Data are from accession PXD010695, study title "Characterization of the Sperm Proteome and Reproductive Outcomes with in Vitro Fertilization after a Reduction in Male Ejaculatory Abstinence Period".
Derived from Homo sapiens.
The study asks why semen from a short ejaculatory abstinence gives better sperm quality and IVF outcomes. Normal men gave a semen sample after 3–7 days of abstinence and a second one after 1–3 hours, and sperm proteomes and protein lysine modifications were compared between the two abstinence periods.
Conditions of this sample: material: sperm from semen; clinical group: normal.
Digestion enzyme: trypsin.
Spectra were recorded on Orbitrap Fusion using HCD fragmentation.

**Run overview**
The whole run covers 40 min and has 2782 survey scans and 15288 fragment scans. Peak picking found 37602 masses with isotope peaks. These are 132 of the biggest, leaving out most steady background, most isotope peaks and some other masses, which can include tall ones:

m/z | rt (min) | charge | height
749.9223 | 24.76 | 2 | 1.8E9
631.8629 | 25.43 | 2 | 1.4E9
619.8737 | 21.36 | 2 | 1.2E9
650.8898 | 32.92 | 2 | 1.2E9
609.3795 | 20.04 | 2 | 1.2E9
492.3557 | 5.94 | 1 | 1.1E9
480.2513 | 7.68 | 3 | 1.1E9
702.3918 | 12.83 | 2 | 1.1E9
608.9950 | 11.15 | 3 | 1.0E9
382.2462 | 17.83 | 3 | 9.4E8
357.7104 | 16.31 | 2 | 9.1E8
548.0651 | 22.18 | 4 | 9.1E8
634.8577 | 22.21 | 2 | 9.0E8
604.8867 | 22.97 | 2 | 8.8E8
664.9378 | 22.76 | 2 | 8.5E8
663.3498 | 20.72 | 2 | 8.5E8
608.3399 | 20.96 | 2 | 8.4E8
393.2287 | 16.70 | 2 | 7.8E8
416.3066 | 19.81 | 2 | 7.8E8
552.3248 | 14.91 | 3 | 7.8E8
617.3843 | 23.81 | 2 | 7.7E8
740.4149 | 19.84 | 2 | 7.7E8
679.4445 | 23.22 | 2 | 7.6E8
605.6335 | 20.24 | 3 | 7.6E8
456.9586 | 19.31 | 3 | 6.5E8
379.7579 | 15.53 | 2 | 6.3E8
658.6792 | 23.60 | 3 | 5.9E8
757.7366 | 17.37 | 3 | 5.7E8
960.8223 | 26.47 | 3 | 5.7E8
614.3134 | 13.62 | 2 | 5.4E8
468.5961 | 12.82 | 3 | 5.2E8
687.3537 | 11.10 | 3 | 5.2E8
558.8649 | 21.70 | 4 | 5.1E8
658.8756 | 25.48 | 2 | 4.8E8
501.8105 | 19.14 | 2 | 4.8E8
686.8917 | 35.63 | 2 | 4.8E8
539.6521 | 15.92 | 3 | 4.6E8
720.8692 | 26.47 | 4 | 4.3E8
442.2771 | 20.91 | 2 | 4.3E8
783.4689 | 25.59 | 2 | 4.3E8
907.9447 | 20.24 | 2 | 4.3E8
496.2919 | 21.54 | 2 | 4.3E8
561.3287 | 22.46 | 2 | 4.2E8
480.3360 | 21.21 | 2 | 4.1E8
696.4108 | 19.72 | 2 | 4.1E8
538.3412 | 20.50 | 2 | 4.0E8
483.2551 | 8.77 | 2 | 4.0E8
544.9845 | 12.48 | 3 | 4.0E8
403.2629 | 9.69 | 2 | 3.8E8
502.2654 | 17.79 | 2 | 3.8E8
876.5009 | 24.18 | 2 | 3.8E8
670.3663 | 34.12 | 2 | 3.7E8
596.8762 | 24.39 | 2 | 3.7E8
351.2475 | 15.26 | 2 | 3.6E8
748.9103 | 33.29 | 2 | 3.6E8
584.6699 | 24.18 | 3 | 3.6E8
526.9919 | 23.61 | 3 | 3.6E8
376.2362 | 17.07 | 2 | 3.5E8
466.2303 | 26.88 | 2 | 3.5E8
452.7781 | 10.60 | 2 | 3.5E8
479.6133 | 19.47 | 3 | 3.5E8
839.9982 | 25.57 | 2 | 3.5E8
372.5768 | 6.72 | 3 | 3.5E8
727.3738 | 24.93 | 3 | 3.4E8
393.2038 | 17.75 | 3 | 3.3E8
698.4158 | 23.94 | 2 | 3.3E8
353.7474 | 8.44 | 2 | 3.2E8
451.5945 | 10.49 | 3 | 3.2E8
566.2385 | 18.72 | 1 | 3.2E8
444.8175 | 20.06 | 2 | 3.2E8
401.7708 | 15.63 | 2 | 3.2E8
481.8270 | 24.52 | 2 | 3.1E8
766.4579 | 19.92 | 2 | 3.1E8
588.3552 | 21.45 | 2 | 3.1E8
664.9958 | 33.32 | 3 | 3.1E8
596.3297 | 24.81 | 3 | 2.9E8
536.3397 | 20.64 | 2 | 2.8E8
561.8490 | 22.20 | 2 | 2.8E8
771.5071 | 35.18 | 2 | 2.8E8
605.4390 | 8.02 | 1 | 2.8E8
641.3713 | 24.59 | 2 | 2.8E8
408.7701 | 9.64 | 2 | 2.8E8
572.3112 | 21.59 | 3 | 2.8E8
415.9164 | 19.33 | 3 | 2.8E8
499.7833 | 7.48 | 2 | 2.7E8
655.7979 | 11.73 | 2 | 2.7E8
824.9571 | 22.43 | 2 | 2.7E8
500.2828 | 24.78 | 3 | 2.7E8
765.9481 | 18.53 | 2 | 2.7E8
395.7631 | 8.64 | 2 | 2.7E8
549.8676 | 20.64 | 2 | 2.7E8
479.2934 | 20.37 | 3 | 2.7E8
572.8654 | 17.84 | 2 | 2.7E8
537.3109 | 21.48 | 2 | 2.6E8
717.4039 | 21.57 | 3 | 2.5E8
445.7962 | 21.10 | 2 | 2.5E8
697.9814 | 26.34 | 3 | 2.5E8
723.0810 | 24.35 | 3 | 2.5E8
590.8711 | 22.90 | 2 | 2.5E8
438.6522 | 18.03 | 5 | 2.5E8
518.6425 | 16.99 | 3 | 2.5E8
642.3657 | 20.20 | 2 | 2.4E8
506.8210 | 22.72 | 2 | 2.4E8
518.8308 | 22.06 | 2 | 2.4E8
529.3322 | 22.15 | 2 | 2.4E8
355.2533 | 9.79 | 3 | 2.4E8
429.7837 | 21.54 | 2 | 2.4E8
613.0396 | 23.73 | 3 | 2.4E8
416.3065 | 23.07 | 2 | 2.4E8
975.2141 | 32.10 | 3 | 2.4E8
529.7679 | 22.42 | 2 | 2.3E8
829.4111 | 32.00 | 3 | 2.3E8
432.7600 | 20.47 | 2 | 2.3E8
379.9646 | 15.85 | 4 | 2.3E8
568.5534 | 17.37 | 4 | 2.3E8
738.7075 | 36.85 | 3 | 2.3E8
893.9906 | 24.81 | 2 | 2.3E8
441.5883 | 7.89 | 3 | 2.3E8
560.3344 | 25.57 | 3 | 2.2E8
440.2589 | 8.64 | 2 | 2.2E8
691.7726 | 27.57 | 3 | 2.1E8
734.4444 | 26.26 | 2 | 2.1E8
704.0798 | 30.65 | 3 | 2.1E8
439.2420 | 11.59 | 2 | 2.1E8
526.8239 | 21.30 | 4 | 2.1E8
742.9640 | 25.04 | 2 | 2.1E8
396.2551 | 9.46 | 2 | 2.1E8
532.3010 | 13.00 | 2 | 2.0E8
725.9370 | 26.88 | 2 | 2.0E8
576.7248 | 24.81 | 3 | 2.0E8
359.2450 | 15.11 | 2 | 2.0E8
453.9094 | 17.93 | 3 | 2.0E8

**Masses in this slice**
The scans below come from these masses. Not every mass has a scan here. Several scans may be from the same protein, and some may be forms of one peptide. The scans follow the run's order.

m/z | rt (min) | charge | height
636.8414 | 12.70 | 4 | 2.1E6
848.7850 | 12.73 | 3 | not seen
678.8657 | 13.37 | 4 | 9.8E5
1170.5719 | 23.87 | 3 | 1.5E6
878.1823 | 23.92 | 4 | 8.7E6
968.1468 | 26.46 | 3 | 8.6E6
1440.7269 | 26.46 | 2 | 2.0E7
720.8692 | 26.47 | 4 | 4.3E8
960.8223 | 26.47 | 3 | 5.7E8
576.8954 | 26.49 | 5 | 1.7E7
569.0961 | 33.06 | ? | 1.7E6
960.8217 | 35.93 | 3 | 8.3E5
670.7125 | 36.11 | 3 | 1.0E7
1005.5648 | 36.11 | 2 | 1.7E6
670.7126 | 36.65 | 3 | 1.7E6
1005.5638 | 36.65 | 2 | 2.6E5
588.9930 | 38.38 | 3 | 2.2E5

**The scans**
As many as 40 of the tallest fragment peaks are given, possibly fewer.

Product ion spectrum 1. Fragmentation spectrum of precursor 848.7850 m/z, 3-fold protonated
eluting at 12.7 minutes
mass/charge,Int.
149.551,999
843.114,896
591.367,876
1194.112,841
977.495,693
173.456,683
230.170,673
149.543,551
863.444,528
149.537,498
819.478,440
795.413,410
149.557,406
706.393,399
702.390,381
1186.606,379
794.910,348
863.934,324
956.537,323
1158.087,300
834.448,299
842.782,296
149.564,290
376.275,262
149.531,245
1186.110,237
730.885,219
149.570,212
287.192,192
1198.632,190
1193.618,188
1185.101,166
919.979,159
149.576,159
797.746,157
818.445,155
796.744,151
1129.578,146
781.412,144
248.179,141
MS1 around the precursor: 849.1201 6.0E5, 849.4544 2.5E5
Peptide: [TMT6plex]-GPSTC[Carbamidomethyl]QK[TMT6plex]ENQHLDSQK[TMT6plex], almost certain
Protein: A-kinase anchor protein 4 (AKAP4, Q5JQC9)
What each peak is: y1 at 376.275 | y3 at 591.367 | y4 at 706.393 | y5 at 819.478 | y6 at 956.537 | y8 at 1198.632 | y15 2+ at 1129.578 | b1 at 287.192 | b9 2+ at 730.885 | b10 2+ at 794.910 | b11 2+ at 863.444 | b12 2+ at 919.979 | b13 2+ at 977.495 | y10-NH3 2+ at 834.448 | p-H2O 3+ at 842.782 | p-NH3 3+ at 843.114 | cleaved tag at 230.170 | b10 2+ isotope at 795.413

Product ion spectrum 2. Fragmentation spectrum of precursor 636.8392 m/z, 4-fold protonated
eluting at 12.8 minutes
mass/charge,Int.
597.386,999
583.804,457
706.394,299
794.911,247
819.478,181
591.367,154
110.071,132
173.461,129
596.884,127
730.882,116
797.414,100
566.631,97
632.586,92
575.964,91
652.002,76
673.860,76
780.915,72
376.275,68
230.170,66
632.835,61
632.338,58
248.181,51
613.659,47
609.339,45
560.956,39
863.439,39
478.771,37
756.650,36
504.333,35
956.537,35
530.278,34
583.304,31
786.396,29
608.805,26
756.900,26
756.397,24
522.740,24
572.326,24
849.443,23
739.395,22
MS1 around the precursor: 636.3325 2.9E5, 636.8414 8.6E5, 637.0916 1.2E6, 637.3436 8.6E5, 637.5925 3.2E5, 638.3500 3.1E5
The same neutral mass as scan 1, in a different charge state and at about the same time. Recurring here: that scan's b9 2+, b10 2+, b11 2+, y1, y3, y4, y5 and y6.
Peptide: [TMT6plex]-GPSTC[Carbamidomethyl]QK[TMT6plex]ENQHLDSQK[TMT6plex], almost certain
Protein: A-kinase anchor protein 4 (AKAP4, Q5JQC9)
What each peak is: y1 at 376.275 | y2 at 504.333 | y3 at 591.367 | y4 at 706.394 | y5 at 819.478 | y6 at 956.537 | y6 2+ at 478.771 | b4 at 572.326 | b7 2+ at 609.339 | b8 2+ at 673.860 | b9 2+ at 730.882 | b10 2+ at 794.911 | b11 2+ at 863.439 | b11 3+ at 575.964 | b12 3+ at 613.659 | b13 3+ at 652.002 | b10-NH3 2+ at 786.396 | p-H2O 4+ at 632.338 | p-NH3 4+ at 632.586 | H immonium at 110.071 | cleaved tag at 230.170 | p-NH3 4+ isotope at 632.835

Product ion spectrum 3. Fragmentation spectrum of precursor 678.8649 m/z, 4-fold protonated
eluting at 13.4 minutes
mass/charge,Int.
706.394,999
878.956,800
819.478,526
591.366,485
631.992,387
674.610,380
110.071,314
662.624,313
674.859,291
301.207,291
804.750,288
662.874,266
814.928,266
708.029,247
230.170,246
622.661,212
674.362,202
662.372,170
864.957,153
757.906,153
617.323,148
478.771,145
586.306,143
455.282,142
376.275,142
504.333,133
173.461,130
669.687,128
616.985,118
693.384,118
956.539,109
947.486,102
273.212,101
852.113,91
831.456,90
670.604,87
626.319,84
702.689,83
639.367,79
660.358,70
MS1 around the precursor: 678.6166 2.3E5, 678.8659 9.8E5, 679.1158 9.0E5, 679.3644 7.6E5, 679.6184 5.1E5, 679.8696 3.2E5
Against scan 1, this peptide measures about 168.10 Da heavier. The peaks in common include scan 1's y1, y3, y4, y5 and y6. Shifted by that mass, divided by the ion's charge: that scan's b1 to 455.282 (b3 here), b9 2+ to 814.928 (b11 2+ here), b10 2+ to 878.956 (b12 2+ here), b11 2+ to 947.486 (b13 2+ here).
Peptide: [TMT6plex]-APGPSTC[Carbamidomethyl]QK[TMT6plex]ENQHLDSQK[TMT6plex], almost certain
Protein: A-kinase anchor protein 4 (AKAP4, Q5JQC9)
What each peak is: y1 at 376.275 | y2 at 504.333 | y3 at 591.366 | y4 at 706.394 | y5 at 819.478 | y6 at 956.539 | y6 2+ at 478.771 | y17 3+ at 804.750 | b1 at 301.207 | b3 at 455.282 | b5 at 639.367 | b9 2+ at 693.384 | b10 2+ at 757.906 | b11 2+ at 814.928 | b12 2+ at 878.956 | b13 2+ at 947.486 | b13 3+ at 631.992 | b14 3+ at 669.687 | b15 3+ at 708.029 | a1 at 273.212 | p-H2O 4+ at 674.362 | p-NH3 4+ at 674.610 | H immonium at 110.071 | cleaved tag at 230.170 | p-NH3 4+ isotope at 674.859

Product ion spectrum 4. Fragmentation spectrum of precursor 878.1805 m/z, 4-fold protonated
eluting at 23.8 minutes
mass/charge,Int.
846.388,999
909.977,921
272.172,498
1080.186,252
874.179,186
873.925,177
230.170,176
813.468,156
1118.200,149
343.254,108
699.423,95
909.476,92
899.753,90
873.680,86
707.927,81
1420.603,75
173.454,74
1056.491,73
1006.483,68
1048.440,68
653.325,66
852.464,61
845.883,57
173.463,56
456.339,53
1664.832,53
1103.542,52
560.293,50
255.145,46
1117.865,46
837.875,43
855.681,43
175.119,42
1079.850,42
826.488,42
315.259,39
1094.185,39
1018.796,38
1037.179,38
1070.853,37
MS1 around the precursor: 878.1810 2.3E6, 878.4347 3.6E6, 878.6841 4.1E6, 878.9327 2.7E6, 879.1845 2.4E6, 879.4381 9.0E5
Peptide: [TMT6plex]-LLNENPFK[TMT6plex]C[Carbamidomethyl]EDPC[Carbamidomethyl]EGENK[TMT6plex]C[Carbamidomethyl]SEPR, almost certain
Protein: A-kinase anchor protein 4 (AKAP4, Q5JQC9)
What each peak is: y1 at 175.119 | y2 at 272.172 | y7 2+ at 560.293 | y9 2+ at 653.325 | y12 2+ at 846.388 | y15 2+ at 1048.440 | y18 3+ at 899.753 | y21 3+ at 1018.796 | y22 3+ at 1056.491 | b1 at 343.254 | b2 at 456.339 | b4 at 699.423 | b5 at 813.468 | b8 2+ at 707.927 | b10 2+ at 852.464 | b11 2+ at 909.977 | b20 3+ at 1037.179 | b21 3+ at 1080.186 | y2-NH3 at 255.145 | y12-NH3 2+ at 837.875 | a1 at 315.259 | p-H2O 4+ at 873.680 | p-NH3 4+ at 873.925 | PFK[TMT6plex]C[Carbamidomethyl]ED internal at 1006.483 | cleaved tag at 230.170 | p-NH3 4+ isotope at 874.179

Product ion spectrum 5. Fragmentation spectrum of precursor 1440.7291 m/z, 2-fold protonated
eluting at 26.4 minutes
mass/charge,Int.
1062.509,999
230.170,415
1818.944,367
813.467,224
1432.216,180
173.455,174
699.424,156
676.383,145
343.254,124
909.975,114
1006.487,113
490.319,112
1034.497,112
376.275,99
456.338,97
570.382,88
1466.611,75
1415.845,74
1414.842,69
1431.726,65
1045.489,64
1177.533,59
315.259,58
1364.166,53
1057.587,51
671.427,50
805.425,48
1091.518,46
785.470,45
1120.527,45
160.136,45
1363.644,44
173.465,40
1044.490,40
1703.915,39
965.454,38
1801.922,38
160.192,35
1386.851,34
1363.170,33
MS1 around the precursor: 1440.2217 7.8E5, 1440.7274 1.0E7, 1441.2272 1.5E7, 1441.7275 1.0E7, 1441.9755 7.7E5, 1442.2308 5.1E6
Compared with scan 4, the neutral mass is about 629.25 Da lighter. Recurring here: that scan's b1, b2, b4, b5 and b11 2+.
Peptide: [TMT6plex]-LLNENPFK[TMT6plex]C[Carbamidomethyl]EDPC[Carbamidomethyl]EGENK[TMT6plex], almost certain
Protein: A-kinase anchor protein 4 (AKAP4, Q5JQC9)
What each peak is: y1 at 376.275 | y2 at 490.319 | y4 at 676.383 | y5 at 805.425 | y6 at 965.454 | y7 at 1062.509 | y8 at 1177.533 | y10 at 1466.611 | y13 2+ at 1034.497 | y14 2+ at 1091.518 | b1 at 343.254 | b2 at 456.338 | b3 at 570.382 | b4 at 699.424 | b5 at 813.467 | b7 at 1057.587 | b8 at 1414.842 | b10 at 1703.915 | b11 at 1818.944 | b11 2+ at 909.975 | y7-H2O at 1044.490 | y7-NH3 at 1045.489 | b11-NH3 at 1801.922 | a1 at 315.259 | a4 at 671.427 | a5 at 785.470 | a8 at 1386.851 | p-H2O 2+ at 1431.726 | p-NH3 2+ at 1432.216 | PFK[TMT6plex]C[Carbamidomethyl]ED internal at 1006.487 | cleaved tag at 230.170 | b8 isotope at 1415.845

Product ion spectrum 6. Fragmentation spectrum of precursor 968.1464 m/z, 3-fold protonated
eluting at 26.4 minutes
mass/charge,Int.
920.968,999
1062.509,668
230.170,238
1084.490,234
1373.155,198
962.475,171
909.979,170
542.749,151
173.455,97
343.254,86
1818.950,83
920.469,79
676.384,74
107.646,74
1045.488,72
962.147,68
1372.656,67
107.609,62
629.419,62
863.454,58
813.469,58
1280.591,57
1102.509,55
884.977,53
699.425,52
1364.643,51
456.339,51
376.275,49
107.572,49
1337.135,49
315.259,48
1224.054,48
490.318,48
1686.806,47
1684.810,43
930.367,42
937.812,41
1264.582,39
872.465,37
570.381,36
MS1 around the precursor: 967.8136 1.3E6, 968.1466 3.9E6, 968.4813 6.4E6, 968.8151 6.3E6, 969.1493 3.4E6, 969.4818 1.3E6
Peptide: no reliable match

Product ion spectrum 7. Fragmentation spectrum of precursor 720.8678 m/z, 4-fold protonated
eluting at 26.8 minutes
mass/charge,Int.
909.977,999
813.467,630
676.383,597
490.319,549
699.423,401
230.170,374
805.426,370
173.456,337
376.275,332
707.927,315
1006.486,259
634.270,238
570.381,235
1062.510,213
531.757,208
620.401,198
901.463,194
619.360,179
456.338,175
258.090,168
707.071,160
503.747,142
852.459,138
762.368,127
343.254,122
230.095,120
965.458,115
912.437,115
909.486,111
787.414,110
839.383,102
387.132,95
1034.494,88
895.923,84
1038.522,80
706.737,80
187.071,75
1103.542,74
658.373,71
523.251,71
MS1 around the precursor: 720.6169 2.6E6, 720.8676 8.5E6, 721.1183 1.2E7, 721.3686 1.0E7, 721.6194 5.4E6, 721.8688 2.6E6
Same neutral mass as scan 5, at another charge and at about the same time. Shared peaks include scan 5's b11 2+, y1, y2, y4, y5, y6, y7 and y13 2+.
Peptide: [TMT6plex]-LLNENPFK[TMT6plex]C[Carbamidomethyl]EDPC[Carbamidomethyl]EGENK[TMT6plex], almost certain
Protein: A-kinase anchor protein 4 (AKAP4, Q5JQC9)
What each peak is: y1 at 376.275 | y2 at 490.319 | y3 at 619.360 | y4 at 676.383 | y5 at 805.426 | y6 at 965.458 | y7 at 1062.510 | y7 2+ at 531.757 | y11 2+ at 912.437 | y13 2+ at 1034.494 | b1 at 343.254 | b2 at 456.338 | b3 at 570.381 | b4 at 699.423 | b5 at 813.467 | b8 2+ at 707.927 | b10 2+ at 852.459 | b11 2+ at 909.977 | b13 2+ at 1038.522 | y4-H2O at 658.373 | y5-H2O at 787.414 | b11-NH3 2+ at 901.463 | EG internal at 187.071 | PC[Carbamidomethyl]-CO internal at 230.095 | PC[Carbamidomethyl] internal at 258.090 | PC[Carbamidomethyl]E internal at 387.132 | K[TMT6plex]C[Carbamidomethyl]ED internal at 762.368 | PFK[TMT6plex]C[Carbamidomethyl]ED internal at 1006.486 | cleaved tag at 230.170

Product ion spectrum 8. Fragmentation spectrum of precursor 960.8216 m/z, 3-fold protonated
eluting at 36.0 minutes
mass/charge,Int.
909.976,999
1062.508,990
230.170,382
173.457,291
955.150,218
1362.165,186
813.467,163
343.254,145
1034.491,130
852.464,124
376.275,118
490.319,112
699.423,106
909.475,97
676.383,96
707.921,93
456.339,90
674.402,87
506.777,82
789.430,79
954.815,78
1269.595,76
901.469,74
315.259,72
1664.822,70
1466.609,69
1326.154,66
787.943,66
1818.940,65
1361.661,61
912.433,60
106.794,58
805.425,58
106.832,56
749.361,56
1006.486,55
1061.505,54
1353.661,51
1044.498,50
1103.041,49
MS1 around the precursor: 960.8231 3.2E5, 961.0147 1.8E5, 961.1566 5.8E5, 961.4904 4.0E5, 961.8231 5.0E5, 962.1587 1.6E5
Same neutral mass as scan 5, at another charge, but 10 min later. Shared peaks include that scan's b11 2+, y1, y2, y4, y5, y7, y10 and y13 2+.
Peptide: [TMT6plex]-LLNENPFK[TMT6plex]C[Carbamidomethyl]EDPC[Carbamidomethyl]EGENK[TMT6plex], almost certain
Protein: A-kinase anchor protein 4 (AKAP4, Q5JQC9)
What each peak is: y1 at 376.275 | y2 at 490.319 | y4 at 676.383 | y5 at 805.425 | y7 at 1062.508 | y10 at 1466.609 | y11 2+ at 912.433 | y13 2+ at 1034.491 | y17 2+ at 1269.595 | b1 at 343.254 | b2 at 456.339 | b4 at 699.423 | b5 at 813.467 | b8 2+ at 707.921 | b9 2+ at 787.943 | b10 2+ at 852.464 | b11 at 1818.940 | b11 2+ at 909.976 | b14 2+ at 1103.041 | y7-H2O at 1044.498 | b11-NH3 2+ at 901.469 | a1 at 315.259 | p-H2O 3+ at 954.815 | p-NH3 3+ at 955.150 | PFK[TMT6plex]C[Carbamidomethyl]ED internal at 1006.486 | cleaved tag at 230.170

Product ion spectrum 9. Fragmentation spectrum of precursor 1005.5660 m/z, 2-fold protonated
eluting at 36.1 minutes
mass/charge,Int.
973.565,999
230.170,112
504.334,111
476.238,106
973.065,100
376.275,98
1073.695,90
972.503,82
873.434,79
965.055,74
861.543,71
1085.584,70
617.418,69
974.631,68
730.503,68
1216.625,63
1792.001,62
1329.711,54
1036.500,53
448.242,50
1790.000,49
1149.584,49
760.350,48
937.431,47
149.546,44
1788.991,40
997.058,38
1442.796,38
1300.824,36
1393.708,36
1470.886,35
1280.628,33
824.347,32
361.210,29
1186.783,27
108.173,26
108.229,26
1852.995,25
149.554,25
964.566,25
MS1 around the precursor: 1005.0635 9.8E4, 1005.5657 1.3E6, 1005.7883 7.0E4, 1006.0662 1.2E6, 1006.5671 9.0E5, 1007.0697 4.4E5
Peptide: [TMT6plex]-MDM[Oxidation]SNIVLMLIQK[TMT6plex], almost certain
Protein: A-kinase anchor protein 4 (AKAP4, Q5JQC9)
What each peak is: y1 at 376.275 | y2 at 504.334 | y3 at 617.418 | y4 at 730.503 | y5 at 861.543 | y6 at 974.631 | y7 at 1073.695 | y8 at 1186.783 | y9 at 1300.824 | b1 at 361.210 | b2 at 476.238 | b5 at 824.347 | b6 at 937.431 | b7 at 1036.500 | b8 at 1149.584 | b9 at 1280.628 | b10 at 1393.708 | y11-CH4SO at 1470.886 | b5-CH4SO at 760.350 | b6-CH4SO at 873.434 | b7-CH4SO at 972.503 | b8-CH4SO at 1085.584 | b9-CH4SO at 1216.625 | b10-CH4SO at 1329.711 | b11-CH4SO at 1442.796 | a2 at 448.242 | p-CH4SO 2+ at 973.565 | p-NH3 2+ at 997.058 | cleaved tag at 230.170

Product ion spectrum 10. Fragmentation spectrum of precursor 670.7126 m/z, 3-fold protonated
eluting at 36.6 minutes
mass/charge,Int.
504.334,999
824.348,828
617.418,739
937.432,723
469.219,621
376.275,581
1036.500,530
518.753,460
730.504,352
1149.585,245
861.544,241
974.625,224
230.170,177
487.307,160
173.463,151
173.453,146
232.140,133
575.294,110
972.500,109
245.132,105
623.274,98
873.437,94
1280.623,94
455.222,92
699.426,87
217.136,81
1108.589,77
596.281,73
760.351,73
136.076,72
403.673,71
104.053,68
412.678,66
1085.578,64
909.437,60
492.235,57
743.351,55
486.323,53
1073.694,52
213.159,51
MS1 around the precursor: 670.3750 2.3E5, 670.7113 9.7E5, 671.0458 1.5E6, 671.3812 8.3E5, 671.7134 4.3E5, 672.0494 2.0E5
The same neutral mass as scan 9, at another charge. A modification may sit on another residue here, which would move the fragments between the two sites. Shared peaks include scan 9's b9, y1, y2, y3, y4, y5, y6 and y7.
Peptide: [TMT6plex]-M[Oxidation]DMSNIVLMLIQK[TMT6plex], highly likely
Protein: A-kinase anchor protein 4 (AKAP4, Q5JQC9)
What each peak is: y1 at 376.275 | y2 at 504.334 | y3 at 617.418 | y4 at 730.504 | y5 at 861.544 | y6 at 974.625 | y7 at 1073.694 | b2 at 492.235 | b3 at 623.274 | b5 at 824.348 | b6 at 937.432 | b7 at 1036.500 | b8 at 1149.585 | b9 at 1280.623 | y2-H2O at 486.323 | y2-NH3 at 487.307 | b5-CH4SO at 760.351 | b6-CH4SO at 873.437 | b7-CH4SO at 972.500 | a6 at 909.437 | IV internal at 213.159 | LM-CO internal at 217.136 | LM internal at 245.132 | M immonium at 104.053 | cleaved tag at 230.170

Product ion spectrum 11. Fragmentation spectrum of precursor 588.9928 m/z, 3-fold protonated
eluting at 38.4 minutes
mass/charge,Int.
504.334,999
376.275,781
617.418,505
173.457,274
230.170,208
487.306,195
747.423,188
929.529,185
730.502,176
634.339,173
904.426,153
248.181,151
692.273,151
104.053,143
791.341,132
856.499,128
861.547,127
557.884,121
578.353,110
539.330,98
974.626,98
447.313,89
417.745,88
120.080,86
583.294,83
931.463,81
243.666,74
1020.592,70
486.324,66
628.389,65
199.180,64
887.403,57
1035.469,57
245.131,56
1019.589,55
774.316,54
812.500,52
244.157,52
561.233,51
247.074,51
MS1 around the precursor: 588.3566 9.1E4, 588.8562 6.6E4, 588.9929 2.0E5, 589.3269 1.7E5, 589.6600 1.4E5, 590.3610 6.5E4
Compared with scan 10, this peptide measures about 245.16 Da lighter. Shared peaks include that scan's y1, y2, y3, y4, y5 and y6. Shifted by that mass: scan 10's b2 to 247.074, b6 to 692.273, b7 to 791.341, b8 to 904.426, b9 to 1035.469.
Peptide: MDMSNIVLMLIQK[TMT6plex], almost certain
Protein: A-kinase anchor protein 4 (AKAP4, Q5JQC9)
What each peak is: y1 at 376.275 | y2 at 504.334 | y3 at 617.418 | y4 at 730.502 | y5 at 861.547 | y6 at 974.626 | b2 at 247.074 | b6 at 692.273 | b7 at 791.341 | b8 at 904.426 | b9 at 1035.469 | y2-H2O at 486.324 | y2-NH3 at 487.306 | y2-NH3 2+ at 244.157 | b7-NH3 at 774.316 | b8-NH3 at 887.403 | LM internal at 245.131 | M immonium at 104.053 | cleaved tag at 230.170

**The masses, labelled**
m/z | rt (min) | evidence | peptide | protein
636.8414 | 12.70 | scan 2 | [TMT6plex]-GPSTC[Carbamidomethyl]QK[TMT6plex]ENQHLDSQK[TMT6plex] | AKAP4
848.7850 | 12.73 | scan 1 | [TMT6plex]-GPSTC[Carbamidomethyl]QK[TMT6plex]ENQHLDSQK[TMT6plex] | AKAP4
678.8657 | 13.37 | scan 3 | [TMT6plex]-APGPSTC[Carbamidomethyl]QK[TMT6plex]ENQHLDSQK[TMT6plex] | AKAP4
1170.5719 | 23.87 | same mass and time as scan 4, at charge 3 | [TMT6plex]-LLNENPFK[TMT6plex]C[Carbamidomethyl]EDPC[Carbamidomethyl]EGENK[TMT6plex]C[Carbamidomethyl]SEPR | AKAP4
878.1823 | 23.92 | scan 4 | [TMT6plex]-LLNENPFK[TMT6plex]C[Carbamidomethyl]EDPC[Carbamidomethyl]EGENK[TMT6plex]C[Carbamidomethyl]SEPR | AKAP4
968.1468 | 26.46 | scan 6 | not assigned | -
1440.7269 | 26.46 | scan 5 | [TMT6plex]-LLNENPFK[TMT6plex]C[Carbamidomethyl]EDPC[Carbamidomethyl]EGENK[TMT6plex] | AKAP4
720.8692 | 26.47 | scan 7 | [TMT6plex]-LLNENPFK[TMT6plex]C[Carbamidomethyl]EDPC[Carbamidomethyl]EGENK[TMT6plex] | AKAP4
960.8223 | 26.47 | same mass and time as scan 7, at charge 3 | [TMT6plex]-LLNENPFK[TMT6plex]C[Carbamidomethyl]EDPC[Carbamidomethyl]EGENK[TMT6plex] | AKAP4
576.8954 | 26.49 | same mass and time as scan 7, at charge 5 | [TMT6plex]-LLNENPFK[TMT6plex]C[Carbamidomethyl]EDPC[Carbamidomethyl]EGENK[TMT6plex] | AKAP4
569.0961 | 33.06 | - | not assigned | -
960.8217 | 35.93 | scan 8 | [TMT6plex]-LLNENPFK[TMT6plex]C[Carbamidomethyl]EDPC[Carbamidomethyl]EGENK[TMT6plex] | AKAP4
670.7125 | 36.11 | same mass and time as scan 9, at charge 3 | [TMT6plex]-MDM[Oxidation]SNIVLMLIQK[TMT6plex] | AKAP4
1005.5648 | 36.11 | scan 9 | [TMT6plex]-MDM[Oxidation]SNIVLMLIQK[TMT6plex] | AKAP4
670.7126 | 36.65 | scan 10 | [TMT6plex]-M[Oxidation]DMSNIVLMLIQK[TMT6plex] | AKAP4
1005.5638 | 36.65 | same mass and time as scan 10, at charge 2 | [TMT6plex]-M[Oxidation]DMSNIVLMLIQK[TMT6plex] | AKAP4
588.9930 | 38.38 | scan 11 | MDMSNIVLMLIQK[TMT6plex] | AKAP4

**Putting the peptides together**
- Scans 1, 2, 3, 4, 5, 7, 8, 9, 10 and 11: 5 peptides of A-kinase anchor protein 4 (AKAP4, Q5JQC9). These scans cover residues 606-659 of its 854 residues.